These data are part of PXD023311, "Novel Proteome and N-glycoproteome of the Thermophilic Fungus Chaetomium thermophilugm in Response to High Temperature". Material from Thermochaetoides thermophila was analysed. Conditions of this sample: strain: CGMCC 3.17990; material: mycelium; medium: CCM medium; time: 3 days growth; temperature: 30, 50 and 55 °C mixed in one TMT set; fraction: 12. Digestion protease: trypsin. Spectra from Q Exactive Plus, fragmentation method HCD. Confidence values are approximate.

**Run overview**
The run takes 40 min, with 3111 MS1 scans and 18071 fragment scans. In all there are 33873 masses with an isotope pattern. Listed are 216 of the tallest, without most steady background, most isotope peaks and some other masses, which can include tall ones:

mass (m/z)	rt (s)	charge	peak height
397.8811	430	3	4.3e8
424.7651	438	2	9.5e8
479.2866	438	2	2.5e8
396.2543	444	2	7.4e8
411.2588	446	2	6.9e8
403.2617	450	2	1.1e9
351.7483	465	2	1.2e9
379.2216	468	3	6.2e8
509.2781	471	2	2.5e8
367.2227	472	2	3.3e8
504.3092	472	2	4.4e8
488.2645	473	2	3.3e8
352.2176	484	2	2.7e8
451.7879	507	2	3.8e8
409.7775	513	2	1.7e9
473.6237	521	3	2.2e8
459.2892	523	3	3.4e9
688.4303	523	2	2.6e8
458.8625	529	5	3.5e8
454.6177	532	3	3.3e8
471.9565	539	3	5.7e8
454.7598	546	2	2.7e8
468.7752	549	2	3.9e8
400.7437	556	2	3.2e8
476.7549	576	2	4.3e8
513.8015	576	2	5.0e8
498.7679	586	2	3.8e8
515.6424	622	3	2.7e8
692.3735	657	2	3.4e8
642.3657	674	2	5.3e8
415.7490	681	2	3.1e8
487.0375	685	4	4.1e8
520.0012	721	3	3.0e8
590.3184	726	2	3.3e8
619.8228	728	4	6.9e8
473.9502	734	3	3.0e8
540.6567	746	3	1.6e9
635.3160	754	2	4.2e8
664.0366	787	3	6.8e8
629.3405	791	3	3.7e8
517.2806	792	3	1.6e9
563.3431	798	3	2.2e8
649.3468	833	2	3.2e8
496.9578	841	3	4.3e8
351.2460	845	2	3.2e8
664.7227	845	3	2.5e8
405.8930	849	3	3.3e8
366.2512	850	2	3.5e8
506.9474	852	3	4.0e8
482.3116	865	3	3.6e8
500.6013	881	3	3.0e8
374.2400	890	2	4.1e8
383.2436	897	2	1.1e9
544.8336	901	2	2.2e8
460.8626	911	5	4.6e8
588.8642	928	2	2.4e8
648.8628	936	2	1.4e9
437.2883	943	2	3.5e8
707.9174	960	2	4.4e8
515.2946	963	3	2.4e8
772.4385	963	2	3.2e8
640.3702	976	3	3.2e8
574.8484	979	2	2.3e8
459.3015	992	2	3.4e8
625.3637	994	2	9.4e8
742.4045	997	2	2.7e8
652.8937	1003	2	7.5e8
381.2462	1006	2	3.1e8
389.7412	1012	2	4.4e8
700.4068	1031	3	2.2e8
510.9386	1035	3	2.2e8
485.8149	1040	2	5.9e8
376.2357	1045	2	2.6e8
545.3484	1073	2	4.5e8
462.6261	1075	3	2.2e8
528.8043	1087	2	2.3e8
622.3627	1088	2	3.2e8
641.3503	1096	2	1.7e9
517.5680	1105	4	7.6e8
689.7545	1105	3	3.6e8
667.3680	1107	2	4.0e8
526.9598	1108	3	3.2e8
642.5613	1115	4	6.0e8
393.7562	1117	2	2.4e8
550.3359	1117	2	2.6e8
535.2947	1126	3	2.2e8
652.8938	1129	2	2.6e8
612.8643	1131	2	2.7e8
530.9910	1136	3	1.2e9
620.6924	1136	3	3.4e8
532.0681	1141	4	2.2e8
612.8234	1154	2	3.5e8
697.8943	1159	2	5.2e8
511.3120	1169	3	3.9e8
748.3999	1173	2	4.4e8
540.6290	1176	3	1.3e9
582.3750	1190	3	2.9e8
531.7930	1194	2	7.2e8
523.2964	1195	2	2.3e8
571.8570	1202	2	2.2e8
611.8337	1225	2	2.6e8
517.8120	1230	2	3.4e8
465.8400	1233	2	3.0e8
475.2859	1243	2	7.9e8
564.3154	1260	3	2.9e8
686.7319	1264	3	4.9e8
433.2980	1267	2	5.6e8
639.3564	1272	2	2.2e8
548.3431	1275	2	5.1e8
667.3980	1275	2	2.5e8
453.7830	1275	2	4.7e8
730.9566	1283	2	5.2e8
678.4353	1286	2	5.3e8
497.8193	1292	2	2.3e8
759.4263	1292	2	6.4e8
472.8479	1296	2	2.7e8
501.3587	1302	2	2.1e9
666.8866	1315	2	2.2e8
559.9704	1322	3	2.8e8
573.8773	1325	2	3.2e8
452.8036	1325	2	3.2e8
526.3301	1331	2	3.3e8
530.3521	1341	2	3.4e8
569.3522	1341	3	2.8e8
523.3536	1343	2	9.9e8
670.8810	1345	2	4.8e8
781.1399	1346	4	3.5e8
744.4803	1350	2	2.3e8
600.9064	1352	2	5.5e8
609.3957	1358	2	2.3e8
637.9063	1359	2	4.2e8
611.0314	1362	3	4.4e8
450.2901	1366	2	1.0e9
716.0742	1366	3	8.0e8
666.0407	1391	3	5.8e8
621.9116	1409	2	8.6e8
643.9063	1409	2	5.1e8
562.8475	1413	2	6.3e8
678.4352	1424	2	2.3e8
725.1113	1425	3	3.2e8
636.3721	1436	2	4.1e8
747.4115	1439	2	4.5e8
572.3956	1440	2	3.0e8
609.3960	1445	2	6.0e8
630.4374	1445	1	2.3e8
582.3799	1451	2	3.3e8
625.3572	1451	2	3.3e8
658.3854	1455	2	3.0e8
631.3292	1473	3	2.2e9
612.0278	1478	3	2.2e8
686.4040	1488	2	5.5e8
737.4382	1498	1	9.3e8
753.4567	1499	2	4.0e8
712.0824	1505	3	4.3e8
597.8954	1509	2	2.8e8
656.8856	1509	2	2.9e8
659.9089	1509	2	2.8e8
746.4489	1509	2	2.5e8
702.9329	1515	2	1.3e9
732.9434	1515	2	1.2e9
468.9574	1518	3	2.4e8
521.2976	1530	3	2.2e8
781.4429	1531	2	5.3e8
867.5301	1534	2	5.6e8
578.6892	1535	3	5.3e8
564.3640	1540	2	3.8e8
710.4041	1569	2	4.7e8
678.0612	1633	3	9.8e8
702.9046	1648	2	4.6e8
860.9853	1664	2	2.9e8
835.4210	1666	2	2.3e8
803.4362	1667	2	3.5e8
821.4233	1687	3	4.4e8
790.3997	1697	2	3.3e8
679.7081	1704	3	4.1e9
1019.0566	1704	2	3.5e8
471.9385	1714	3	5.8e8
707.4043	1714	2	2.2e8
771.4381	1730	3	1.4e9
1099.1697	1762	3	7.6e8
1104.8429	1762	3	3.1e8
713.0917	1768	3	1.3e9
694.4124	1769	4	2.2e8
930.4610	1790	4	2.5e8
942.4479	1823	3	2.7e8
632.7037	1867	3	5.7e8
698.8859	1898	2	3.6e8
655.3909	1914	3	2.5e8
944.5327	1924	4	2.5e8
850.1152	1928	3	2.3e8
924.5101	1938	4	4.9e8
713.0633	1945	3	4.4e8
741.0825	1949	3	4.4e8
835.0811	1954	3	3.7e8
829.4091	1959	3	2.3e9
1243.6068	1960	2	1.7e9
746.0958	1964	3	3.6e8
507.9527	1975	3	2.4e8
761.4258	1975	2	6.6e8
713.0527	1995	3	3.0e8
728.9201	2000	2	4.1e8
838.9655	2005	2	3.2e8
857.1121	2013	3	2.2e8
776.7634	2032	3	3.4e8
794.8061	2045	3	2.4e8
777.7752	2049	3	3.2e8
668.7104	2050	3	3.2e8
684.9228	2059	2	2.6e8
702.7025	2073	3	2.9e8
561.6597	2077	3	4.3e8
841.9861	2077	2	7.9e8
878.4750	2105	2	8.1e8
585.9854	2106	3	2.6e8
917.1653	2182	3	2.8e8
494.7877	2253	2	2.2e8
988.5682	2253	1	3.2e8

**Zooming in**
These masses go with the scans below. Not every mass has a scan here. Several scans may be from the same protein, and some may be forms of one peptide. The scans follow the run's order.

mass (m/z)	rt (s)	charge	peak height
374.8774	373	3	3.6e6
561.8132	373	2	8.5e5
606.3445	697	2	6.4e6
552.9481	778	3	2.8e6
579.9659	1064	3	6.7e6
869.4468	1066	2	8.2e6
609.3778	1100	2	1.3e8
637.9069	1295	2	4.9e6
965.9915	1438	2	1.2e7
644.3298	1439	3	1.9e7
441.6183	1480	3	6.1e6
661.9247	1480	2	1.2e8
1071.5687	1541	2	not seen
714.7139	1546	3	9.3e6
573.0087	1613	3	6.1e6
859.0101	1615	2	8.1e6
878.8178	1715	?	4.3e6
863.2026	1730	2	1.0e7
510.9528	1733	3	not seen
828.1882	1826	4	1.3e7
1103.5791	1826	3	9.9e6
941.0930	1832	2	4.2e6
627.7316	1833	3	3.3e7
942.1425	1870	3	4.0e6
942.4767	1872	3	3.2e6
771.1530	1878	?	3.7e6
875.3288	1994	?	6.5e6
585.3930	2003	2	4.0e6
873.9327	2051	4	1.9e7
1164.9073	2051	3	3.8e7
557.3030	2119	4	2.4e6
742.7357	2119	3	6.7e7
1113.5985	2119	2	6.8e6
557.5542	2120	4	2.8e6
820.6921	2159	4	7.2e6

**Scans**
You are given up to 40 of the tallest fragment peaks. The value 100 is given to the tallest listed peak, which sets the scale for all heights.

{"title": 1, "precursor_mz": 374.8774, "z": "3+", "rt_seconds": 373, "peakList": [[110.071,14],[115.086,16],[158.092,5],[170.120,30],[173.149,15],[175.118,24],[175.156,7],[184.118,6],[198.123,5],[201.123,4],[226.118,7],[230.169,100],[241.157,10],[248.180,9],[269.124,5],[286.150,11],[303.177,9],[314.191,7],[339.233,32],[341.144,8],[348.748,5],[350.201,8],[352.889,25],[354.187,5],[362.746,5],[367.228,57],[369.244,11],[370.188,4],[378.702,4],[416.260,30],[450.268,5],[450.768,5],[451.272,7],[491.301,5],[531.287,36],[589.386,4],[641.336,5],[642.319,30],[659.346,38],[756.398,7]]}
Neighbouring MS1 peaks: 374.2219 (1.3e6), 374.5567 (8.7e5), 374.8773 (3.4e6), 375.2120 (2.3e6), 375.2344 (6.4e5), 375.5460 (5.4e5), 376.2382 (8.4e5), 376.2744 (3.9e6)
Peptide call: (tmt)-HPQDIQR
Confidence: almost certain, 99%
From: AAA+ ATPase domain-containing protein (CTHT_0007730, G0RYS5, Chaetomium thermophilum)
Peaks accounted for:
  110.07 H immonium
  158.09 y(1)-NH3
  175.12 y(1)
  184.12 b(1)²⁺
  198.12 int. PQ-CO
  226.12 int. PQ
  230.17 cleaved tag
  286.15 y(2)-NH3
  303.18 y(2)
  339.23 a(1)
  341.14 int. PQD
  354.19 b(4)²⁺
  367.23 b(1)
  370.19 y(6)-NH3²⁺
  378.70 y(6)²⁺
  416.26 y(3)
  531.29 y(4)
  641.34 y(5)-H2O
  642.32 y(5)-NH3
  659.35 y(5)
  756.40 y(6)

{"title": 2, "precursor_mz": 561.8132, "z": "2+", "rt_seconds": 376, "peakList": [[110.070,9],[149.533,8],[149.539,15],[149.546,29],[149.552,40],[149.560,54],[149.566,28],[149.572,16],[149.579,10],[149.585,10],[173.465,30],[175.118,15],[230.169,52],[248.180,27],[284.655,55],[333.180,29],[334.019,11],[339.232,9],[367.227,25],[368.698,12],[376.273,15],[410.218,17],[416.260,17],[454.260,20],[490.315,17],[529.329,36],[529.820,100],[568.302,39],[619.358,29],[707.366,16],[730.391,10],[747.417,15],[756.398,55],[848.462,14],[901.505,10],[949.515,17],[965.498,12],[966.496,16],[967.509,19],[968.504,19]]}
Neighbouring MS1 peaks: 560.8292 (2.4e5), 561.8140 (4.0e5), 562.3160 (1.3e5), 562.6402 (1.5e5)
Same neutral mass as scan 1, at another charge and at about the same time. Shared peaks include scan 1's b(1), y(1), y(3) and y(6).
Peptide call: (tmt)-HPQDIQR
Confidence: about even, 60%
From: AAA+ ATPase domain-containing protein (CTHT_0007730, G0RYS5, Chaetomium thermophilum), if the peptide is right
Peaks accounted for:
  110.07 H immonium
  175.12 y(1)
  230.17 cleaved tag
  339.23 a(1)
  367.23 b(1)
  416.26 y(3)
  707.37 b(4)
  756.40 y(6)
Probably mixed in: (tmt)-SHNPATTQENK(tmt), charge 3, m/z 562.30; its peaks: y(1) 376.27, b(2) 454.26, y(2) 490.32, b(3) 568.30, y(3) 619.36, y(4) 747.42, y(5) 848.46, y(6) 949.52

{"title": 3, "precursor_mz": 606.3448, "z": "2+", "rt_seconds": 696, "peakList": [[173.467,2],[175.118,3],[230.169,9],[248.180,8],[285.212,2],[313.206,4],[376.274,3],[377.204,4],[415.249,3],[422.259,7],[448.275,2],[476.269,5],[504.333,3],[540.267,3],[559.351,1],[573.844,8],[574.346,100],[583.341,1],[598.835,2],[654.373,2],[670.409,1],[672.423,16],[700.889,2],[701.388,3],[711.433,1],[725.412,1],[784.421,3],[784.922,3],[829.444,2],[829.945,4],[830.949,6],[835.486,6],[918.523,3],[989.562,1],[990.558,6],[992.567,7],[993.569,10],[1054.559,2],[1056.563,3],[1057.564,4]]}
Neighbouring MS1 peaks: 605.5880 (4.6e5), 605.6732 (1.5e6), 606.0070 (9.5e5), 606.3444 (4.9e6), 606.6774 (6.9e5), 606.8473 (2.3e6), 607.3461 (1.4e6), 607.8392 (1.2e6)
Peptide call: (tmt)-M(ox)YPAGAK(tmt)
Confidence: about even, 60%
From: Protein disulfide-isomerase (CTHT_0067360, G0SGS2, Chaetomium thermophilum), if the peptide is right
Peaks accounted for:
  230.17 cleaved tag
  376.27 y(1)
  377.20 b(1)
  476.27 b(2)-CH4SO
  504.33 y(3)
  540.27 b(2)
  574.35 p-CH4SO²⁺
  672.42 y(5)
  835.49 y(6)

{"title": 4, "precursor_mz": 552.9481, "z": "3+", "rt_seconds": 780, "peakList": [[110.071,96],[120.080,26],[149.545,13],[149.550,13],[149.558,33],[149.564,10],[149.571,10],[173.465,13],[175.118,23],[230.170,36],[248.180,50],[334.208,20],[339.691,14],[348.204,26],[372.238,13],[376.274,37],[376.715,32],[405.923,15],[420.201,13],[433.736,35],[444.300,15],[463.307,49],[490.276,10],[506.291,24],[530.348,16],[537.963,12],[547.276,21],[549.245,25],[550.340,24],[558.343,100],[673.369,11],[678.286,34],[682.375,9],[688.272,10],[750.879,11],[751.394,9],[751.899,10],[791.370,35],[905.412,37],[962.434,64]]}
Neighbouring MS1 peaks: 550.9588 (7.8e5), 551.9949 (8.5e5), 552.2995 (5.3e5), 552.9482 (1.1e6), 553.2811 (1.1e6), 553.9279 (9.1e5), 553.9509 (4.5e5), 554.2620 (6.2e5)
Peptide call: (tmt)-LTNHGNLEENMR
Confidence: almost certain, 99%
From: 60S ribosomal protein L10-like protein (CTHT_0063830, G0SEI1, Chaetomium thermophilum)
Peaks accounted for:
  110.07 H immonium
  175.12 y(1)
  230.17 cleaved tag
  339.69 b(4)-NH3²⁺
  348.20 b(4)²⁺
  376.72 b(5)²⁺
  420.20 y(3)
  433.74 b(6)²⁺
  444.30 b(2)
  490.28 b(7)²⁺
  530.35 a(3)
  547.28 p-NH3³⁺
  549.25 y(4)
  558.34 b(3)
  678.29 y(5)
  791.37 y(6)
  905.41 y(7)
  962.43 y(8)

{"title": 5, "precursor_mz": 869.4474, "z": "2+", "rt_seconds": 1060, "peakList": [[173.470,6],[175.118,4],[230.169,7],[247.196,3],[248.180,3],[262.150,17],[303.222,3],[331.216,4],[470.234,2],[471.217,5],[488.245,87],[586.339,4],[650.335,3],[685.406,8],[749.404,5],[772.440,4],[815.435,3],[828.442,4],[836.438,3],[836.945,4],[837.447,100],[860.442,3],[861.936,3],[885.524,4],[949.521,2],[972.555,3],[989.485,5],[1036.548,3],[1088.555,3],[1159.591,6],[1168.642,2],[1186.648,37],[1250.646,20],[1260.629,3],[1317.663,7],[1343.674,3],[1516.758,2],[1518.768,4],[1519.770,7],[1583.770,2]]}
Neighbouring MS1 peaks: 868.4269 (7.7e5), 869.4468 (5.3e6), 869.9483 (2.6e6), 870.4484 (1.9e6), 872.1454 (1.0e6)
Peptide call: (tmt)-TM(ox)TAVSLSVDPESR
Confidence: almost certain, 99%
From: Ornithine aminotransferase (CTHT_0070940, G0SFI4, Chaetomium thermophilum)
Peaks accounted for:
  175.12 y(1)
  230.17 cleaved tag
  262.15 y(2)
  303.22 a(1)
  331.22 b(1)
  470.23 y(4)-H2O
  471.22 y(4)-NH3
  488.25 y(4)
  586.34 b(4)-CH4SO
  650.34 b(4)
  685.41 b(5)-CH4SO
  749.40 b(5)
  772.44 b(6)-CH4SO
  836.44 b(6)
  837.45 p-CH4SO²⁺
  860.44 p-H2O²⁺
  885.52 b(7)-CH4SO
  949.52 b(7)
  972.56 b(8)-CH4SO
  989.49 y(9)
  1036.55 b(8)
  1088.56 y(10)
  1159.59 y(11)
  1186.65 b(10)-CH4SO
  1250.65 b(10)
  1260.63 y(12)
  1343.67 y(13)-CH4SO

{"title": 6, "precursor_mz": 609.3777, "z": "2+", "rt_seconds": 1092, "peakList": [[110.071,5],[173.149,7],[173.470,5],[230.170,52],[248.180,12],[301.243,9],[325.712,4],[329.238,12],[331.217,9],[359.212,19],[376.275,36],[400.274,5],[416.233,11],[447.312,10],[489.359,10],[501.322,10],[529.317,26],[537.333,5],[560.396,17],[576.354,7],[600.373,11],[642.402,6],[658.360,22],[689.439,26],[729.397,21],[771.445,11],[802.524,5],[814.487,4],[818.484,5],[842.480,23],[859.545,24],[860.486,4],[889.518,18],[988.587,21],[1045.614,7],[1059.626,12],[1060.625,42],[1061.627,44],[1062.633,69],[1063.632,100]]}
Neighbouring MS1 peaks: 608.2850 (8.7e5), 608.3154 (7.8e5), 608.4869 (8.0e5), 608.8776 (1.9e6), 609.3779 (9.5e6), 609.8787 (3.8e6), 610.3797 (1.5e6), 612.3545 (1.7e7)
Peptide call: (tmt)-EGIEAIK(tmt)
Confidence: almost certain, 98%
From: Ornithine aminotransferase (CTHT_0070940, G0SFI4, Chaetomium thermophilum)
Peaks accounted for:
  230.17 cleaved tag
  331.22 a(1)
  359.21 b(1)
  376.28 y(1)
  416.23 b(2)
  489.36 y(2)
  501.32 a(3)
  529.32 b(3)
  560.40 y(3)
  600.37 p-H2O²⁺
  658.36 b(4)
  689.44 y(4)
  729.40 b(5)
  802.52 y(5)
  814.49 a(6)
  842.48 b(6)
  859.55 y(6)

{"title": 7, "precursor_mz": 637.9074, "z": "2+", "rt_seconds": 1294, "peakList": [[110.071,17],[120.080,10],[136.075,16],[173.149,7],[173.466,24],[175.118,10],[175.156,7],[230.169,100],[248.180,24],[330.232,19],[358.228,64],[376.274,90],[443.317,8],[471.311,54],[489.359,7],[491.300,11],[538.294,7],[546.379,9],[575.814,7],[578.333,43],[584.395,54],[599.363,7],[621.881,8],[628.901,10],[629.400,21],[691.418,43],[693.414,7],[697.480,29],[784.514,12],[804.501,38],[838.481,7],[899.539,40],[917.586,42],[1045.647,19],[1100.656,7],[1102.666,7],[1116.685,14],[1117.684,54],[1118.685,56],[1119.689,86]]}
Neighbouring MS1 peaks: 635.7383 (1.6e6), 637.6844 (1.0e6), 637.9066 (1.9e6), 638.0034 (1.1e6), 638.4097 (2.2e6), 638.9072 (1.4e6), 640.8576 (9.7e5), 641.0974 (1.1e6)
Peptide call: (tmt)-QLLLSDK(tmt)
Confidence: almost certain, 99%
From: Putative pre-mRNA splicing factor (CTHT_0071250, G0SFL3, Chaetomium thermophilum)
Peaks accounted for:
  230.17 cleaved tag
  330.23 a(1)
  358.23 b(1)
  376.27 y(1)
  443.32 a(2)
  471.31 b(2)
  491.30 y(2)
  578.33 y(3)
  584.40 b(3)
  628.90 p-H2O²⁺
  691.42 y(4)
  697.48 b(4)
  784.51 b(5)
  804.50 y(5)
  899.54 b(6)
  917.59 y(6)

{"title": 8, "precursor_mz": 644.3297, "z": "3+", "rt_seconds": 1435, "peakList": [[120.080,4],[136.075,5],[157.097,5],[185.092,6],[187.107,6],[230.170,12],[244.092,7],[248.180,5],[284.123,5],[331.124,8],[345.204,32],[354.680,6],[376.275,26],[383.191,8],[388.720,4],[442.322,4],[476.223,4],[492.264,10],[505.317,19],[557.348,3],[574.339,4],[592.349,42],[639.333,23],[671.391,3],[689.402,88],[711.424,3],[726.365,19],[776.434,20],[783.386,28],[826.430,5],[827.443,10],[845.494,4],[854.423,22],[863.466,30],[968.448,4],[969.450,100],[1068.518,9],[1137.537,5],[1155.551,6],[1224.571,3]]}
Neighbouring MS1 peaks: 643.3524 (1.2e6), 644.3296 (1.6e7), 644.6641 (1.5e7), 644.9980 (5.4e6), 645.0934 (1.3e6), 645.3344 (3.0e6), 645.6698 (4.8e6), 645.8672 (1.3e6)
Peptide call: (tmt)-DFFSGADVSSPSEK(tmt)
Confidence: almost certain, 99%
From: Dolichyl-diphosphooligosaccharide--protein glycosyltransferase subunit WBP1 (CTHT_0008130, G0RZZ1, Chaetomium thermophilum)
Peaks accounted for:
  120.08 F immonium
  157.10 int. SP-CO
  185.09 int. SP
  187.11 int. VS
  230.17 cleaved tag
  244.09 int. GAD
  331.12 int. SGAD
  345.20 y(4)²⁺
  376.28 y(1)
  388.72 y(5)²⁺
  492.26 b(2)
  505.32 y(2)
  574.34 y(3)-H2O
  592.35 y(3)
  639.33 b(3)
  671.39 y(4)-H2O
  689.40 y(4)
  726.37 b(4)
  776.43 y(5)
  783.39 b(5)
  826.43 a(6)
  854.42 b(6)
  863.47 y(6)
  969.45 b(7)
  1068.52 b(8)
  1137.54 b(9)-H2O
  1155.55 b(9)
  1224.57 b(10)-H2O

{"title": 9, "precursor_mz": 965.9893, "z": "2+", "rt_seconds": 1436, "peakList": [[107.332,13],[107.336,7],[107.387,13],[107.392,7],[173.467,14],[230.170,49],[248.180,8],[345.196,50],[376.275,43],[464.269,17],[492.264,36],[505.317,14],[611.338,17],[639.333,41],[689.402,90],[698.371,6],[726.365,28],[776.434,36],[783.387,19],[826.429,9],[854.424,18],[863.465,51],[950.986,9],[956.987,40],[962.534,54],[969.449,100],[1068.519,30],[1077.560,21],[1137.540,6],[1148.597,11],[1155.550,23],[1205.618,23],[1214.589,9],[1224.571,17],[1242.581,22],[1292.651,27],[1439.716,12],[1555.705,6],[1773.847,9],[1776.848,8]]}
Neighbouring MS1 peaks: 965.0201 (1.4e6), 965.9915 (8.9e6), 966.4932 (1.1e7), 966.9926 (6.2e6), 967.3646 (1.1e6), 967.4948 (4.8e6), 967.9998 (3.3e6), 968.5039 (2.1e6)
The same neutral mass as scan 8, at another charge and at about the same time. The peaks in common include scan 8's b(7), b(8), b(9), y(1), y(2), y(4), y(5) and y(6).
Peptide call: (tmt)-DFFSGADVSSPSEK(tmt)
Confidence: almost certain, 99%
From: Dolichyl-diphosphooligosaccharide--protein glycosyltransferase subunit WBP1 (CTHT_0008130, G0RZZ1, Chaetomium thermophilum)
Peaks accounted for:
  230.17 cleaved tag
  345.20 b(1)
  376.28 y(1)
  464.27 a(2)
  492.26 b(2)
  505.32 y(2)
  611.34 a(3)
  639.33 b(3)
  689.40 y(4)
  698.37 a(4)
  726.37 b(4)
  776.43 y(5)
  783.39 b(5)
  826.43 a(6)
  854.42 b(6)
  863.47 y(6)
  956.99 p-H2O²⁺
  962.53 y(7)
  969.45 b(7)
  1068.52 b(8)
  1077.56 y(8)
  1137.54 b(9)-H2O
  1148.60 y(9)
  1155.55 b(9)
  1205.62 y(10)
  1214.59 a(10)
  1224.57 b(10)-H2O
  1242.58 b(10)
  1292.65 y(11)
  1439.72 y(12)
  1555.71 b(13)

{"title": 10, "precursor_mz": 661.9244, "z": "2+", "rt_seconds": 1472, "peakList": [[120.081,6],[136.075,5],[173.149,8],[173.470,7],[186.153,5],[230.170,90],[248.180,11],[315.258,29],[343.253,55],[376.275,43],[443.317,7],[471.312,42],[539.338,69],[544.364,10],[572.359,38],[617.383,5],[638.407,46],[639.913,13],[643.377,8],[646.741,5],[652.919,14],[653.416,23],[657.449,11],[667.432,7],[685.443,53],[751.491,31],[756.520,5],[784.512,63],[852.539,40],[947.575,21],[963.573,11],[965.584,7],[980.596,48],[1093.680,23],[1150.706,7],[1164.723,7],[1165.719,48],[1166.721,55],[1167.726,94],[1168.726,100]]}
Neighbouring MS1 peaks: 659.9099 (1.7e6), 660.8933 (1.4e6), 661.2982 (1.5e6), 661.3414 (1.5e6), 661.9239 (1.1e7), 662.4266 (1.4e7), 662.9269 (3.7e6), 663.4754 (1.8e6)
Peptide call: (tmt)-LQTLVYK(tmt)
Confidence: almost certain, 99%
From: 40S ribosomal protein s9-like protein (CTHT_0011770, G0S0Z4, Chaetomium thermophilum)
Peaks accounted for:
  136.08 Y immonium
  230.17 cleaved tag
  315.26 a(1)
  343.25 b(1)
  376.28 y(1)
  443.32 a(2)
  471.31 b(2)
  539.34 y(2)
  544.36 a(3)
  572.36 b(3)
  638.41 y(3)
  652.92 p-H2O²⁺
  653.42 p-NH3²⁺
  657.45 a(4)
  667.43 b(4)-H2O
  685.44 b(4)
  751.49 y(4)
  756.52 a(5)
  784.51 b(5)
  852.54 y(5)
  947.58 b(6)
  963.57 y(6)-NH3
  980.60 y(6)

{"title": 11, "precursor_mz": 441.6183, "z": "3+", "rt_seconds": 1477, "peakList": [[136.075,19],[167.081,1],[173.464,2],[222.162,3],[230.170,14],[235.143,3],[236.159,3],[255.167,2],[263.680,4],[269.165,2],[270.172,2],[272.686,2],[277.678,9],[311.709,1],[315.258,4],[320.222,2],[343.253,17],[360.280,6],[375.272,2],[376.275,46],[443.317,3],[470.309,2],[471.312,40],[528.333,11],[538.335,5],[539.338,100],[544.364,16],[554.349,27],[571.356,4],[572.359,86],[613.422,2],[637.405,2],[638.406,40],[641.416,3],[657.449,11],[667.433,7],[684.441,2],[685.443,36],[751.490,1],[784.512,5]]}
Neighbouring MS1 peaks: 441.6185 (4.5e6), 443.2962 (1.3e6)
Same neutral mass as scan 10, at another charge and at about the same time. Shared peaks include that scan's b(2), b(3), b(4), b(5), y(1), y(2), y(3) and y(4).
Peptide call: (tmt)-LQTLVYK(tmt)
Confidence: almost certain, 99%
From: 40S ribosomal protein s9-like protein (CTHT_0011770, G0S0Z4, Chaetomium thermophilum)
Peaks accounted for:
  136.08 Y immonium
  230.17 cleaved tag
  270.17 y(2)²⁺
  315.26 a(1)
  343.25 b(1)
  376.28 y(1)
  443.32 a(2)
  471.31 b(2)
  539.34 y(2)
  544.36 a(3)
  554.35 b(3)-H2O
  572.36 b(3)
  638.41 y(3)
  657.45 a(4)
  667.43 b(4)-H2O
  685.44 b(4)
  751.49 y(4)
  784.51 b(5)

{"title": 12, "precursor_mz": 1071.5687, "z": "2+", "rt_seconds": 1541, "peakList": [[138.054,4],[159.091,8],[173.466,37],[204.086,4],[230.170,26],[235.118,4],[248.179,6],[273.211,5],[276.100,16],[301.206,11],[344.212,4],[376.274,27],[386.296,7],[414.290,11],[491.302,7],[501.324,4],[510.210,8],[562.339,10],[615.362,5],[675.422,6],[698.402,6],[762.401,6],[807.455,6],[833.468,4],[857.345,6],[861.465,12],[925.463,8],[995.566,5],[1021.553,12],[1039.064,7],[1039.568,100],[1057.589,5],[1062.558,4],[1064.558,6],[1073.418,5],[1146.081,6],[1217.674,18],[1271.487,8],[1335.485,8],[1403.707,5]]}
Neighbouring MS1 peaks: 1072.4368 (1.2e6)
Peptide call: (tmt)-AISGGM(ox)YPVSC(cam)VLADK(tmt)
Confidence: almost certain, 99%
From: Ornithine aminotransferase (CTHT_0070940, G0SFI4, Chaetomium thermophilum)
Peaks accounted for:
  230.17 cleaved tag
  273.21 a(1)
  301.21 b(1)
  376.27 y(1)
  386.30 a(2)
  414.29 b(2)
  491.30 y(2)
  501.32 b(3)
  562.34 y(3)
  615.36 b(5)
  675.42 y(4)
  698.40 b(6)-CH4SO
  762.40 b(6)
  861.47 b(7)-CH4SO
  925.46 b(7)
  1021.55 y(7)
  1039.57 p-CH4SO²⁺
  1057.59 b(9)-CH4SO
  1062.56 p-H2O²⁺
  1217.67 y(9)
  1403.71 b(12)-CH4SO

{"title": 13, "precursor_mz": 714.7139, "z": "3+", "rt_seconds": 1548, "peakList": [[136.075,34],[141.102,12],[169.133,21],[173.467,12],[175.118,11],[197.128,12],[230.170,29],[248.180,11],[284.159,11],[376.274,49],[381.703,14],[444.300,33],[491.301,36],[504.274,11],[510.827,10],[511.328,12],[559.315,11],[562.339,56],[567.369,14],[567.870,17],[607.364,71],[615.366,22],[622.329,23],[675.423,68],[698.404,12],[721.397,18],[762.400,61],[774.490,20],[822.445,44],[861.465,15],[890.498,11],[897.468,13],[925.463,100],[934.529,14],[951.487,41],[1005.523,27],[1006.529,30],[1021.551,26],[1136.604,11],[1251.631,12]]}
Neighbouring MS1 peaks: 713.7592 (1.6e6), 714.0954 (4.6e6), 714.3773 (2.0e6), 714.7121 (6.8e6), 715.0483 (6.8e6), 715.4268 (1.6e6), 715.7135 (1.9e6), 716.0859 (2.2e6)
Same neutral mass as scan 12, at another charge and at about the same time. The peaks in common include that scan's b(5), b(6), b(7), y(1), y(2), y(3), y(4) and y(7).
Peptide call: (tmt)-AISGGM(ox)YPVSC(cam)VLADK(tmt)
Confidence: almost certain, 99%
From: Ornithine aminotransferase (CTHT_0070940, G0SFI4, Chaetomium thermophilum)
Peaks accounted for:
  136.08 Y immonium
  169.13 int. PV-CO
  197.13 int. PV
  230.17 cleaved tag
  284.16 int. PVS
  376.27 y(1)
  491.30 y(2)
  562.34 y(3)
  615.37 b(5)
  675.42 y(4)
  698.40 b(6)-CH4SO
  762.40 b(6)
  774.49 y(5)
  861.47 b(7)-CH4SO
  897.47 a(7)
  925.46 b(7)
  934.53 y(6)
  1021.55 y(7)

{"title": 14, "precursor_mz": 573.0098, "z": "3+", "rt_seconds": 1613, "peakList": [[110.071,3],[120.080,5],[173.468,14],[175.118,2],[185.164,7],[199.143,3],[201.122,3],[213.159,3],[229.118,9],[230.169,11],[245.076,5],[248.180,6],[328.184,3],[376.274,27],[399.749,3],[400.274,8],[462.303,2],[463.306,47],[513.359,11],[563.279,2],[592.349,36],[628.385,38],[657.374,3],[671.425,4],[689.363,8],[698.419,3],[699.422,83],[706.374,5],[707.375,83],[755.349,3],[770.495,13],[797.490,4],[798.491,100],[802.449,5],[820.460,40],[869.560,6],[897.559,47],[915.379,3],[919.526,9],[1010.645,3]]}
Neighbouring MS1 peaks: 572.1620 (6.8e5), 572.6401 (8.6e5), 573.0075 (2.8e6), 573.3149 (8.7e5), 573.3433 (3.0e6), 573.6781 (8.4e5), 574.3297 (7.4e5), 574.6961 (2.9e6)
Peptide call: (tmt)-GLLN(deam)AVVIDESK(tmt)
Confidence: almost certain, 99%
From: Ornithine aminotransferase (CTHT_0070940, G0SFI4, Chaetomium thermophilum)
Peaks accounted for:
  185.16 int. VI-CO
  199.14 int. VV
  201.12 int. LN(deam)-CO
  213.16 int. VI
  229.12 int. LN(deam)
  230.17 cleaved tag
  245.08 int. DE
  328.18 int. VID
  376.27 y(1)
  400.27 b(2)
  463.31 y(2)
  513.36 b(3)
  592.35 y(3)
  628.39 b(4)
  671.43 a(5)
  689.36 y(4)-H2O
  699.42 b(5)
  707.38 y(4)
  770.50 a(6)
  798.49 b(6)
  802.45 y(5)-H2O
  820.46 y(5)
  869.56 a(7)
  897.56 b(7)
  919.53 y(6)
  1010.65 b(8)

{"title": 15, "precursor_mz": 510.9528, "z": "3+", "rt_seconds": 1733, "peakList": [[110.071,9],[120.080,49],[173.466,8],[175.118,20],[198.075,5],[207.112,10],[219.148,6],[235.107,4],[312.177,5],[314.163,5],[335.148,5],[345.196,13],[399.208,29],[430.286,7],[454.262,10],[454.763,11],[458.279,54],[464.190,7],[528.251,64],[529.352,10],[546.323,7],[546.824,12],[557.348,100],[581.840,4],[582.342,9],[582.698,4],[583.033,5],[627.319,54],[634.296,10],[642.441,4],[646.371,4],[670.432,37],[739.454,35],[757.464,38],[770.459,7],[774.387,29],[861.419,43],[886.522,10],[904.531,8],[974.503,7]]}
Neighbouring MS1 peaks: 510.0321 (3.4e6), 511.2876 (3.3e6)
Peptide call: (tmt)-DLVLSFVESHR
Confidence: almost certain, 99%
From: AAA+ ATPase domain-containing protein (CTHT_0007730, G0RYS5, Chaetomium thermophilum)
Peaks accounted for:
  110.07 H immonium
  120.08 F immonium
  175.12 y(1)
  207.11 int. SF-CO
  235.11 int. SF
  312.18 y(2)
  314.16 y(5)²⁺
  345.20 b(1)
  399.21 y(3)
  430.29 a(2)
  458.28 b(2)
  528.25 y(4)
  529.35 a(3)
  557.35 b(3)
  627.32 y(5)
  642.44 a(4)
  670.43 b(4)
  739.45 b(5)-H2O
  757.46 b(5)
  774.39 y(6)
  861.42 y(7)
  886.52 b(6)-H2O
  904.53 b(6)
  974.50 y(8)

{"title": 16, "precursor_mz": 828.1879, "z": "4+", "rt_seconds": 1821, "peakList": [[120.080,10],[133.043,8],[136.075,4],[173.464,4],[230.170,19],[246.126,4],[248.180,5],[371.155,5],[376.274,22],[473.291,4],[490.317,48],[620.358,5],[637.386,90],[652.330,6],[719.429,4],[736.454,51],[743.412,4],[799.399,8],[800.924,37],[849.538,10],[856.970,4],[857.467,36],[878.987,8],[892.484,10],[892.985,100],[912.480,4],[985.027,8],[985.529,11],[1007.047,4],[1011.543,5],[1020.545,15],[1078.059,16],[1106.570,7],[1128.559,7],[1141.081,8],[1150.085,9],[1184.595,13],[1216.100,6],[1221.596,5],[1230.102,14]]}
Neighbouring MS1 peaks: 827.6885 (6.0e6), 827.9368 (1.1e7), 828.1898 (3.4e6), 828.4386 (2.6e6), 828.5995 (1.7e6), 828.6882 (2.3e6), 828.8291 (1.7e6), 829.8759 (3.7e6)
Peptide call: (tmt)-YC(cam)VFLTDK(tmt)DIAPSAN(deam)GSC(cam)IVFNK(tmt) via the M+2 peak
Confidence: highly likely, 90%
From: Short chain dehydrogenase-like protein (CTHT_0014840, G0S1U4, Chaetomium thermophilum)
Peaks accounted for:
  120.08 F immonium
  133.04 C(cam) immonium
  136.08 Y immonium
  230.17 cleaved tag
  371.16 int. PSAN(deam)
  376.27 y(1)
  473.29 y(2)-NH3
  490.32 y(2)
  620.36 y(3)-NH3
  637.39 y(3)
  652.33 b(3)
  719.43 y(4)-NH3
  736.45 y(4)
  743.41 b(8)²⁺
  799.40 b(4)
  800.92 b(9)²⁺
  849.54 y(5)
  857.47 b(10)²⁺
  892.99 b(11)²⁺
  912.48 b(5)
  985.03 b(13)²⁺
  985.53 b(13)²⁺ iso1
  1011.54 b(14)-H2O²⁺
  1020.55 b(14)²⁺
  1078.06 b(15)²⁺
  1106.57 b(16)²⁺
  1128.56 b(7)
  1141.08 b(17)-H2O²⁺
  1150.09 b(17)²⁺
  1221.60 b(18)-NH3²⁺
  1230.10 b(18)²⁺

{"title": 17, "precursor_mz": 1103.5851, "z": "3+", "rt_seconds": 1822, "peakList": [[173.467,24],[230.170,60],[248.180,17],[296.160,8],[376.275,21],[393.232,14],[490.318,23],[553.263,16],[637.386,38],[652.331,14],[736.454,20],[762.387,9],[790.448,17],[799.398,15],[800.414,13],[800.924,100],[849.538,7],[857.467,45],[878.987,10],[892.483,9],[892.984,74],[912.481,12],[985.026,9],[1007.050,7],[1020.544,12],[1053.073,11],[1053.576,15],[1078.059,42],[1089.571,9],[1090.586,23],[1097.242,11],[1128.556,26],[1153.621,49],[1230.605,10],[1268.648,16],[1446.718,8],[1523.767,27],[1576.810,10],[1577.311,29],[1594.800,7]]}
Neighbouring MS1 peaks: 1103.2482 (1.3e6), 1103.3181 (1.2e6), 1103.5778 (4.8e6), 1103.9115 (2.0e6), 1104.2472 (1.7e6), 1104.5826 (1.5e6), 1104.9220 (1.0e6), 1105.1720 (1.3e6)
Peptide call: (tmt)-YC(cam)VFLTDK(tmt)DIAPSAN(deam)GSC(cam)IVFNK(tmt) via the M+1 peak
Confidence: highly likely, 90%
From: Short chain dehydrogenase-like protein (CTHT_0014840, G0S1U4, Chaetomium thermophilum)
Peaks accounted for:
  230.17 cleaved tag
  376.28 y(1)
  393.23 b(1)
  490.32 y(2)
  553.26 b(2)
  637.39 y(3)
  652.33 b(3)
  736.45 y(4)
  762.39 y(12)²⁺
  799.40 b(4)
  800.92 b(9)²⁺
  849.54 y(5)
  857.47 b(10)²⁺
  892.98 b(11)²⁺
  912.48 b(5)
  985.03 b(13)²⁺
  1020.54 b(14)²⁺
  1078.06 b(15)²⁺
  1090.59 y(16)²⁺
  1097.24 p-H2O³⁺
  1128.56 b(7)
  1153.62 y(8)
  1268.65 y(9)
  1523.77 y(12)
  1594.80 y(13)

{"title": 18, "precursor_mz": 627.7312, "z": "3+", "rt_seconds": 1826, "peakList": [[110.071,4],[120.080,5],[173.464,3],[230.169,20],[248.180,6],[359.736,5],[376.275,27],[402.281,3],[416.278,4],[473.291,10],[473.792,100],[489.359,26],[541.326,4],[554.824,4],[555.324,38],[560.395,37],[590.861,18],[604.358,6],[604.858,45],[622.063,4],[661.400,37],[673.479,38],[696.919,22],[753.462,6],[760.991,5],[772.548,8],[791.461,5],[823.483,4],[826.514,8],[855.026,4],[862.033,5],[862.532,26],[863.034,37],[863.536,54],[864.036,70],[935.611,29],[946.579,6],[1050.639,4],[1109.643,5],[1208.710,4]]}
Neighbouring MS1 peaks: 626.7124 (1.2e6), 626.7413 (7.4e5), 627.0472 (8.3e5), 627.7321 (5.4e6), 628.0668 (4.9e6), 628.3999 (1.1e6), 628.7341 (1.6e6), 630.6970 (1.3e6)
Peptide call: (tmt)-MK(tmt)LDYVLALK(tmt)
Confidence: almost certain, 99%
From: 40S ribosomal protein s9-like protein (CTHT_0011770, G0S0Z4, Chaetomium thermophilum)
Peaks accounted for:
  230.17 cleaved tag
  359.74 b(2)²⁺
  376.28 y(1)
  416.28 b(3)²⁺
  473.79 b(4)²⁺
  489.36 y(2)
  555.32 b(5)²⁺
  560.40 y(3)
  604.86 b(6)²⁺
  661.40 b(7)²⁺
  673.48 y(4)
  696.92 b(8)²⁺
  753.46 b(9)²⁺
  760.99 y(9)²⁺
  772.55 y(5)
  935.61 y(6)
  946.58 b(4)
  1050.64 y(7)
  1109.64 b(5)
  1208.71 b(6)

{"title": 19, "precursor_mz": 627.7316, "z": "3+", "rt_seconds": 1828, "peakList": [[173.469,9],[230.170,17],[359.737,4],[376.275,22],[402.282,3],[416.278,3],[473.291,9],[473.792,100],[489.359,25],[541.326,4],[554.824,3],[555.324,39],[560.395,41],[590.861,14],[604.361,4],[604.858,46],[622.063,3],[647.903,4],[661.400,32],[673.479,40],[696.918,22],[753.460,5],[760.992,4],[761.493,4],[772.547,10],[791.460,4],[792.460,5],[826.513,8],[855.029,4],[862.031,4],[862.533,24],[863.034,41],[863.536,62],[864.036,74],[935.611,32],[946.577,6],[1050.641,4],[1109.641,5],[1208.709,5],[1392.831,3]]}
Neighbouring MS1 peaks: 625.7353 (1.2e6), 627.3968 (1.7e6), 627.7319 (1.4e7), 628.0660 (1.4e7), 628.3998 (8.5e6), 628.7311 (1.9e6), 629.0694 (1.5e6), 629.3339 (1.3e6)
The same precursor as scan 18 and at about the same time. Shared peaks include scan 18's y(1), y(2), y(3), y(4), y(5), y(6), y(7) and y(9)²⁺.
Peptide call: (tmt)-MK(tmt)LDYVLALK(tmt)
Confidence: almost certain, 99%
From: 40S ribosomal protein s9-like protein (CTHT_0011770, G0S0Z4, Chaetomium thermophilum)
Peaks accounted for:
  230.17 cleaved tag
  359.74 b(2)²⁺
  376.28 y(1)
  416.28 b(3)²⁺
  473.79 b(4)²⁺
  489.36 y(2)
  555.32 b(5)²⁺
  560.40 y(3)
  604.86 b(6)²⁺
  661.40 b(7)²⁺
  673.48 y(4)
  696.92 b(8)²⁺
  753.46 b(9)²⁺
  760.99 y(9)²⁺
  761.49 y(9)²⁺ iso1
  772.55 y(5)
  935.61 y(6)
  946.58 b(4)
  1050.64 y(7)
  1109.64 b(5)
  1208.71 b(6)
  1392.83 b(8)

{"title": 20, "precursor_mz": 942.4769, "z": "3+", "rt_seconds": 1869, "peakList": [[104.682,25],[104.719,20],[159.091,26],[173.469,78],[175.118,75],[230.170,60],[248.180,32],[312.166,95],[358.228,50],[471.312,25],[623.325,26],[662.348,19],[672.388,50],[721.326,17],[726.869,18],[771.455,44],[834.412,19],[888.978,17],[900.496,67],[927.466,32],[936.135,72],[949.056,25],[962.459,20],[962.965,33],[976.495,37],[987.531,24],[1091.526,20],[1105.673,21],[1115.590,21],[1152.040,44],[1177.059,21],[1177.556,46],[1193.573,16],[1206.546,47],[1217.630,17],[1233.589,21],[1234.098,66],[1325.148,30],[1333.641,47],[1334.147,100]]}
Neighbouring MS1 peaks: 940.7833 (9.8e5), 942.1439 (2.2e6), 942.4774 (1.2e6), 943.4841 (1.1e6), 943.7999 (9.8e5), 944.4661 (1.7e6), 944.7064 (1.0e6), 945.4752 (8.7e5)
Peptide call: (tmt)-QLSNVESQQEELTAWLDRYER via the M+2 peak
Confidence: highly likely, 90%
From: Nucleoporin NSP1 (NSP1, G0SBQ3, Chaetomium thermophilum)
Peaks accounted for:
  159.09 W immonium
  175.12 y(1)
  230.17 cleaved tag
  312.17 y(4)²⁺
  358.23 b(1)
  471.31 b(2)
  623.33 y(4)
  672.39 b(4)
  721.33 y(5)-NH3
  771.46 b(5)
  834.41 y(6)-NH3
  900.50 b(6)
  936.14 p-NH3³⁺
  962.46 y(15)²⁺
  962.97 y(15)²⁺ iso1
  987.53 b(7)
  1091.53 y(8)-NH3
  1115.59 b(8)
  1177.06 y(19)²⁺
  1177.56 y(19)²⁺ iso1
  1233.59 y(20)²⁺
  1234.10 y(20)²⁺ iso1
  1325.15 b(20)²⁺

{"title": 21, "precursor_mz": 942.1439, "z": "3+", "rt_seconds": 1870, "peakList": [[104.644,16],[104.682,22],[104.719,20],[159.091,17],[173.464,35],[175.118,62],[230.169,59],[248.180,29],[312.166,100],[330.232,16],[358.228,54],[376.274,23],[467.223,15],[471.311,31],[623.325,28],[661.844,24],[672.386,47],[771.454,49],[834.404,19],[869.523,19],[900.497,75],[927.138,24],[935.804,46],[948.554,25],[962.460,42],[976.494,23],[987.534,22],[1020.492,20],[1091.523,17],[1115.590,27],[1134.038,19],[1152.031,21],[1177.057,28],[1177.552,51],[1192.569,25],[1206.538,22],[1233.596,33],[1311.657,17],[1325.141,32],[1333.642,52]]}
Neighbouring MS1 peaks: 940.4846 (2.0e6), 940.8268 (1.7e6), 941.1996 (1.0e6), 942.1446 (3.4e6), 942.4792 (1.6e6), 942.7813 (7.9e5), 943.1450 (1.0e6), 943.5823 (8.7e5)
Peptide call: (tmt)-QLSNVESQQEELTAWLDRYER via the M+1 peak
Confidence: almost certain, 99%
From: Nucleoporin NSP1 (NSP1, G0SBQ3, Chaetomium thermophilum)
Peaks accounted for:
  159.09 W immonium
  175.12 y(1)
  230.17 cleaved tag
  312.17 y(4)²⁺
  330.23 a(1)
  358.23 b(1)
  467.22 y(3)
  471.31 b(2)
  623.33 y(4)
  661.84 y(10)²⁺
  672.39 b(4)
  771.45 b(5)
  834.40 y(6)-NH3
  900.50 b(6)
  935.80 p-H2O³⁺
  962.46 y(15)²⁺
  987.53 b(7)
  1020.49 y(7)-NH3
  1091.52 y(8)-NH3
  1115.59 b(8)
  1177.06 y(19)²⁺
  1177.55 y(19)²⁺ iso1
  1192.57 y(9)-NH3
  1233.60 y(20)²⁺
  1325.14 b(20)²⁺

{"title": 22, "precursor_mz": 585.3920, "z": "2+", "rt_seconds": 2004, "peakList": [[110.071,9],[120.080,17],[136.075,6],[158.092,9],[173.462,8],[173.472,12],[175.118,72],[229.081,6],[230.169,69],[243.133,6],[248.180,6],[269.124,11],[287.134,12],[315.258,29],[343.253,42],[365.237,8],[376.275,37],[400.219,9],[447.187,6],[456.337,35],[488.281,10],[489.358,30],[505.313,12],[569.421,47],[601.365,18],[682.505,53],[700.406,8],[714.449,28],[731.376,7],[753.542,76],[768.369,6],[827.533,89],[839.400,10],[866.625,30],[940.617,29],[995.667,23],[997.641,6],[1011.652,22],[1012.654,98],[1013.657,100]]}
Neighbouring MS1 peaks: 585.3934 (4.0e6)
Peptide call: (tmt)-ILILALER
Confidence: almost certain, 99%
From: Putative pre-mRNA splicing factor (CTHT_0071250, G0SFL3, Chaetomium thermophilum)
Peaks accounted for:
  158.09 y(1)-NH3
  175.12 y(1)
  230.17 cleaved tag
  243.13 int. LE
  287.13 y(2)-NH3
  315.26 a(1)
  343.25 b(1)
  400.22 y(3)-NH3
  456.34 b(2)
  488.28 y(4)
  569.42 b(3)
  601.37 y(5)
  682.51 b(4)
  714.45 y(6)
  753.54 b(5)
  827.53 y(7)
  866.63 b(6)
  995.67 b(7)

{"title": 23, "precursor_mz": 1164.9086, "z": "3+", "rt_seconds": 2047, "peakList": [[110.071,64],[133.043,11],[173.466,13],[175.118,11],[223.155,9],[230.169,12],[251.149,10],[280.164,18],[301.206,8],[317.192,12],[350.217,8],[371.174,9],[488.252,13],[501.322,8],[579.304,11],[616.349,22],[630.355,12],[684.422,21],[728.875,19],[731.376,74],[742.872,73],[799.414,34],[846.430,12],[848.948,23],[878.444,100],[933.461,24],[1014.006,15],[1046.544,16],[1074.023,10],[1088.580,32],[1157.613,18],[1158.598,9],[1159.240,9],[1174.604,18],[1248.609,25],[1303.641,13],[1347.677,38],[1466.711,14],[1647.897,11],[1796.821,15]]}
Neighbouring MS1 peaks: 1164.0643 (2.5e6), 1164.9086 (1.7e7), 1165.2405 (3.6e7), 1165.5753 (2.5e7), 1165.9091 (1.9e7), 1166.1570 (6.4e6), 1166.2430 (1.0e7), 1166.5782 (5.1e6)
Peptide call: (tmt)-ATVDDFPLC(cam)VHLVSNEYEQLSSEALEAAR
Confidence: almost certain, 99%
From: 60S ribosomal protein L10-like protein (CTHT_0063830, G0SEI1, Chaetomium thermophilum)
Peaks accounted for:
  110.07 H immonium
  133.04 C(cam) immonium
  175.12 y(1)
  223.16 int. HL-CO
  230.17 cleaved tag
  251.15 int. HL
  280.16 y(5)²⁺
  301.21 b(1)
  317.19 y(3)
  350.22 int. VHL
  371.17 int. PLC(cam)
  501.32 b(3)
  616.35 b(4)
  630.36 y(6)
  731.38 b(5)
  742.87 b(11)²⁺
  799.41 b(12)²⁺
  846.43 y(8)
  848.95 b(13)²⁺
  878.44 b(6)
  933.46 y(9)
  1014.01 b(16)²⁺
  1046.54 y(10)
  1088.58 b(8)
  1159.24 p-NH3³⁺
  1174.60 y(11)
  1248.61 b(9)
  1303.64 y(12)
  1347.68 b(10)
  1466.71 y(13)
  1796.82 y(16)

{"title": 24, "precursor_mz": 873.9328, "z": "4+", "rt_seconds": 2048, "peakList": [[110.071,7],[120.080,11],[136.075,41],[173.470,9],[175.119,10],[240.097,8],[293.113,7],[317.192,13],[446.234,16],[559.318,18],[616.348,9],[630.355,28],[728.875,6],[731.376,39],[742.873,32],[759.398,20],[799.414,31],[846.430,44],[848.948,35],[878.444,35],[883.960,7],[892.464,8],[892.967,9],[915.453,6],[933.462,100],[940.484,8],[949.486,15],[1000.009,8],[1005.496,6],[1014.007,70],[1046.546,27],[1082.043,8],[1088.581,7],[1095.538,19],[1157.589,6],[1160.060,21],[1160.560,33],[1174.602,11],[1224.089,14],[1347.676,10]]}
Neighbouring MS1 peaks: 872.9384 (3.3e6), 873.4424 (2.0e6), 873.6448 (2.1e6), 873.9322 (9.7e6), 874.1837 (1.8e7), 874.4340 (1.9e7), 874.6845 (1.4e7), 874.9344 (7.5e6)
The same neutral mass as scan 23, in a different charge state and at about the same time. The peaks in common include scan 23's b(16)²⁺, y(1), y(3), y(6), y(8), y(9), y(10) and y(11).
Peptide call: (tmt)-ATVDDFPLC(cam)VHLVSNEYEQLSSEALEAAR
Confidence: almost certain, 99%
From: 60S ribosomal protein L10-like protein (CTHT_0063830, G0SEI1, Chaetomium thermophilum)
Peaks accounted for:
  110.07 H immonium
  120.08 F immonium
  136.08 Y immonium
  175.12 y(1)
  293.11 int. EY
  317.19 y(3)
  446.23 y(4)
  559.32 y(5)
  616.35 b(4)
  630.36 y(6)
  731.38 b(5)
  742.87 b(11)²⁺
  759.40 y(7)
  799.41 b(12)²⁺
  846.43 y(8)
  848.95 b(13)²⁺
  878.44 b(6)
  892.46 b(14)²⁺
  892.97 b(14)²⁺ iso1
  915.45 y(9)-H2O
  933.46 y(9)
  940.48 b(15)-H2O²⁺
  949.49 b(15)²⁺
  1005.50 b(16)-NH3²⁺
  1014.01 b(16)²⁺
  1046.55 y(10)
  1088.58 b(8)
  1095.54 b(17)²⁺
  1160.06 b(18)²⁺
  1160.56 b(18)²⁺ iso1
  1174.60 y(11)
  1224.09 b(19)²⁺
  1347.68 b(10)

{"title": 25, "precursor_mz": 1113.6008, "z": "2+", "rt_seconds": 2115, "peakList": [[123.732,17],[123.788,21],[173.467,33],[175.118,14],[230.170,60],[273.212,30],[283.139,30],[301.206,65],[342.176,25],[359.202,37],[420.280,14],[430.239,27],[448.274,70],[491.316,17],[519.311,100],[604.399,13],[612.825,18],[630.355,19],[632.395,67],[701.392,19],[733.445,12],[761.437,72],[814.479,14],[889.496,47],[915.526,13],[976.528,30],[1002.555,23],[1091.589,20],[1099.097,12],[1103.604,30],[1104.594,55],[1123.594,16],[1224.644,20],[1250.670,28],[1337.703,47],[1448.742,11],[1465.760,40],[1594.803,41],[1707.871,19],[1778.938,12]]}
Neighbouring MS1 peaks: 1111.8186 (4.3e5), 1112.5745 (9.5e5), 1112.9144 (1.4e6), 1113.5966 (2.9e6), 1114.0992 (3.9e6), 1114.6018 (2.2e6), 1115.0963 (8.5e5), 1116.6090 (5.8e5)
Peptide call: (tmt)-AFALEQSFTSTLASLAPSR
Confidence: almost certain, 99%
From: MICOS complex subunit (CTHT_0053080, G0SDV0, Chaetomium thermophilum)
Peaks accounted for:
  175.12 y(1)
  230.17 cleaved tag
  273.21 a(1)
  301.21 b(1)
  342.18 y(3)-NH3
  359.20 y(3)
  420.28 a(2)
  430.24 y(4)
  448.27 b(2)
  491.32 a(3)
  519.31 b(3)
  604.40 a(4)
  630.36 y(6)
  632.40 b(4)
  701.39 y(7)
  733.45 a(5)
  761.44 b(5)
  814.48 y(8)
  889.50 b(6)
  915.53 y(9)
  976.53 b(7)
  1002.56 y(10)
  1103.60 y(11)
  1104.59 p-H2O²⁺
  1123.59 b(8)
  1224.64 b(9)
  1250.67 y(12)
  1337.70 y(13)
  1448.74 y(14)-NH3
  1465.76 y(14)
  1594.80 y(15)
  1707.87 y(16)
  1778.94 y(17)

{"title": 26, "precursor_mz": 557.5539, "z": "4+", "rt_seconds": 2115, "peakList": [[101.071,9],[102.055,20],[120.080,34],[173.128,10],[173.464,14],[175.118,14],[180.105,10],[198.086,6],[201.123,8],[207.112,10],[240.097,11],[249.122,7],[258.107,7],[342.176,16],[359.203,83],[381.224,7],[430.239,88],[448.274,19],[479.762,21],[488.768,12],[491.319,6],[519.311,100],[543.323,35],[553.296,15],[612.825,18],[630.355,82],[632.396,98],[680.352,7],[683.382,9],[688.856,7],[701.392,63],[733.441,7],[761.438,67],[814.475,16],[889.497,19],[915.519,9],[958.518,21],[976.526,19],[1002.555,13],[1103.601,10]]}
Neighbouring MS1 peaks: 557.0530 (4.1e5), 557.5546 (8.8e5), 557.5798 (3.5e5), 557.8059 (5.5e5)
Peptide call: (tmt)-AFALEQSFTSTLASLAPSR via the M+1 peak
Confidence: almost certain, 99%
From: MICOS complex subunit (CTHT_0053080, G0SDV0, Chaetomium thermophilum)
Peaks accounted for:
  101.07 Q immonium
  102.06 E immonium
  120.08 F immonium
  173.13 int. SL-CO
  175.12 y(1)
  180.11 y(3)²⁺
  201.12 int. SL
  207.11 y(4)-NH3²⁺
  240.10 int. EQ-H2O
  249.12 int. FT
  258.11 int. EQ
  342.18 y(3)-NH3
  359.20 y(3)
  430.24 y(4)
  448.27 b(2)
  491.32 a(3)
  519.31 b(3)
  543.32 y(5)
  630.36 y(6)
  632.40 b(4)
  683.38 y(7)-H2O
  701.39 y(7)
  733.44 a(5)
  761.44 b(5)
  814.48 y(8)
  889.50 b(6)
  915.52 y(9)
  958.52 b(7)-H2O
  976.53 b(7)
  1002.56 y(10)
  1103.60 y(11)

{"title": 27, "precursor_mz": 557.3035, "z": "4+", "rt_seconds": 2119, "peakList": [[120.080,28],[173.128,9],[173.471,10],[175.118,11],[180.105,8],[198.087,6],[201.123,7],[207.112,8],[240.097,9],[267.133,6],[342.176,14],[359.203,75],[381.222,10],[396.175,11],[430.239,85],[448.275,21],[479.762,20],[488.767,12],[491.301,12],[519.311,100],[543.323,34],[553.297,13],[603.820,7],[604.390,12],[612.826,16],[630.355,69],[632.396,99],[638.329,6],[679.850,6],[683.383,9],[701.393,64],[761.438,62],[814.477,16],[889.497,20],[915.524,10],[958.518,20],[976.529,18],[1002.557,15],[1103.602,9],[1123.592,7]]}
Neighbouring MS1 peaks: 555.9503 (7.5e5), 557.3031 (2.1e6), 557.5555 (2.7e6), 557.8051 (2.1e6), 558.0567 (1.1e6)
Same neutral mass as scan 25, in a different charge state and at about the same time. The peaks in common include that scan's y(3), y(4), y(6), y(7), y(8), y(9), y(10) and y(11).
Peptide call: (tmt)-AFALEQSFTSTLASLAPSR
Confidence: almost certain, 99%
From: MICOS complex subunit (CTHT_0053080, G0SDV0, Chaetomium thermophilum)
Peaks accounted for:
  120.08 F immonium
  173.13 int. SL-CO
  175.12 y(1)
  180.11 y(3)²⁺
  201.12 int. SL
  207.11 y(4)-NH3²⁺
  342.18 y(3)-NH3
  359.20 y(3)
  430.24 y(4)
  448.28 b(2)
  519.31 b(3)
  543.32 y(5)
  630.36 y(6)
  632.40 b(4)
  683.38 y(7)-H2O
  701.39 y(7)
  761.44 b(5)
  814.48 y(8)
  889.50 b(6)
  915.52 y(9)
  958.52 b(7)-H2O
  976.53 b(7)
  1002.56 y(10)
  1103.60 y(11)
  1123.59 b(8)

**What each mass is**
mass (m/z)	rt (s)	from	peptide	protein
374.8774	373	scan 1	(tmt)-HPQDIQR	AAA+ ATPase domain-containing protein (G0RYS5)
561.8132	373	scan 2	(tmt)-HPQDIQR (uncertain)	AAA+ ATPase domain-containing protein (G0RYS5), if the peptide is right
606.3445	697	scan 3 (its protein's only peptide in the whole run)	(tmt)-M(ox)YPAGAK(tmt) (uncertain)	Protein disulfide-isomerase (G0SGS2), if the peptide is right (rests on one peptide)
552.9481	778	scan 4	(tmt)-LTNHGNLEENMR	60S ribosomal protein L10-like protein (G0SEI1)
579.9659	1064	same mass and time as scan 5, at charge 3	(tmt)-TM(ox)TAVSLSVDPESR	Ornithine aminotransferase (G0SFI4)
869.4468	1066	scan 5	(tmt)-TM(ox)TAVSLSVDPESR	Ornithine aminotransferase (G0SFI4)
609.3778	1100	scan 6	(tmt)-EGIEAIK(tmt)	Ornithine aminotransferase (G0SFI4)
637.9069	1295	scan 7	(tmt)-QLLLSDK(tmt)	Putative pre-mRNA splicing factor (G0SFL3)
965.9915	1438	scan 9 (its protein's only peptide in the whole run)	(tmt)-DFFSGADVSSPSEK(tmt)	Dolichyl-diphosphooligosaccharide--protein glycosyltransferase subunit WBP1 (G0RZZ1) (rests on one peptide)
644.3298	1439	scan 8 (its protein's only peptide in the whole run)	(tmt)-DFFSGADVSSPSEK(tmt)	Dolichyl-diphosphooligosaccharide--protein glycosyltransferase subunit WBP1 (G0RZZ1) (rests on one peptide)
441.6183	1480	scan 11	(tmt)-LQTLVYK(tmt)	40S ribosomal protein s9-like protein (G0S0Z4)
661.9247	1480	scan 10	(tmt)-LQTLVYK(tmt)	40S ribosomal protein s9-like protein (G0S0Z4)
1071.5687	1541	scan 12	(tmt)-AISGGM(ox)YPVSC(cam)VLADK(tmt)	Ornithine aminotransferase (G0SFI4)
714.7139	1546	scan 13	(tmt)-AISGGM(ox)YPVSC(cam)VLADK(tmt)	Ornithine aminotransferase (G0SFI4)
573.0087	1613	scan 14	(tmt)-GLLN(deam)AVVIDESK(tmt)	Ornithine aminotransferase (G0SFI4)
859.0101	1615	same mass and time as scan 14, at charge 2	(tmt)-GLLN(deam)AVVIDESK(tmt)	Ornithine aminotransferase (G0SFI4)
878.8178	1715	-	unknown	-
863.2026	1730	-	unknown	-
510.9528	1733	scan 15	(tmt)-DLVLSFVESHR	AAA+ ATPase domain-containing protein (G0RYS5)
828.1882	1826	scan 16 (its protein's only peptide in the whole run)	(tmt)-YC(cam)VFLTDK(tmt)DIAPSAN(deam)GSC(cam)IVFNK(tmt) via the M+2 peak	Short chain dehydrogenase-like protein (G0S1U4) (rests on one peptide)
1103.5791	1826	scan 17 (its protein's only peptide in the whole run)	(tmt)-YC(cam)VFLTDK(tmt)DIAPSAN(deam)GSC(cam)IVFNK(tmt) via the M+1 peak	Short chain dehydrogenase-like protein (G0S1U4) (rests on one peptide)
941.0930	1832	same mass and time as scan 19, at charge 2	(tmt)-MK(tmt)LDYVLALK(tmt)	40S ribosomal protein s9-like protein (G0S0Z4)
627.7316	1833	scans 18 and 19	(tmt)-MK(tmt)LDYVLALK(tmt)	40S ribosomal protein s9-like protein (G0S0Z4)
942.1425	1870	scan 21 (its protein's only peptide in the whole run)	(tmt)-QLSNVESQQEELTAWLDRYER via the M+1 peak	NSP1 (rests on one peptide)
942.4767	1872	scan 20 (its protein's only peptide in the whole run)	(tmt)-QLSNVESQQEELTAWLDRYER via the M+2 peak	NSP1 (rests on one peptide)
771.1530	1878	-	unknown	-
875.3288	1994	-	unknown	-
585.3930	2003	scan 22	(tmt)-ILILALER	Putative pre-mRNA splicing factor (G0SFL3)
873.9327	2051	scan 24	(tmt)-ATVDDFPLC(cam)VHLVSNEYEQLSSEALEAAR	60S ribosomal protein L10-like protein (G0SEI1)
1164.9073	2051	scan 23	(tmt)-ATVDDFPLC(cam)VHLVSNEYEQLSSEALEAAR	60S ribosomal protein L10-like protein (G0SEI1)
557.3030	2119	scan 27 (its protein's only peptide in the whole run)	(tmt)-AFALEQSFTSTLASLAPSR	MICOS complex subunit (G0SDV0) (rests on one peptide)
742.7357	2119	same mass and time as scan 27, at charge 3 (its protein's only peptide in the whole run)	(tmt)-AFALEQSFTSTLASLAPSR	MICOS complex subunit (G0SDV0) (rests on one peptide)
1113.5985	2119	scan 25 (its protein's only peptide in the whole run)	(tmt)-AFALEQSFTSTLASLAPSR	MICOS complex subunit (G0SDV0) (rests on one peptide)
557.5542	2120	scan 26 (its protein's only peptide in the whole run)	(tmt)-AFALEQSFTSTLASLAPSR via the M+1 peak	MICOS complex subunit (G0SDV0) (rests on one peptide)
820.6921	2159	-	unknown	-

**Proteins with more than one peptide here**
- Scans 1 and 15: 2 peptides of AAA+ ATPase domain-containing protein (CTHT_0007730, G0RYS5, Chaetomium thermophilum). These scans cover residues 464-474 and 571-577 of its 733 residues. Scan 2 may belong here too.
- Scans 4, 23 and 24: 2 peptides of 60S ribosomal protein L10-like protein (CTHT_0063830, G0SEI1, Chaetomium thermophilum). These scans cover residues 41-69 and 200-211 of its 219 residues.
- Scans 5, 6, 12, 13 and 14: 4 peptides of Ornithine aminotransferase (CTHT_0070940, G0SFI4, Chaetomium thermophilum). These scans cover residues 168-181, 290-305, 355-361 and 372-383 of its 447 residues.
- Scans 7 and 22: 2 peptides of Putative pre-mRNA splicing factor (CTHT_0071250, G0SFL3, Chaetomium thermophilum). These scans cover residues 811-818 and 2235-2241 of its 2309 residues.
- Scans 10, 11, 18 and 19: 2 peptides of 40S ribosomal protein s9-like protein (CTHT_0011770, G0S0Z4, Chaetomium thermophilum). These scans cover residues 89-98 and 107-113 of its 190 residues.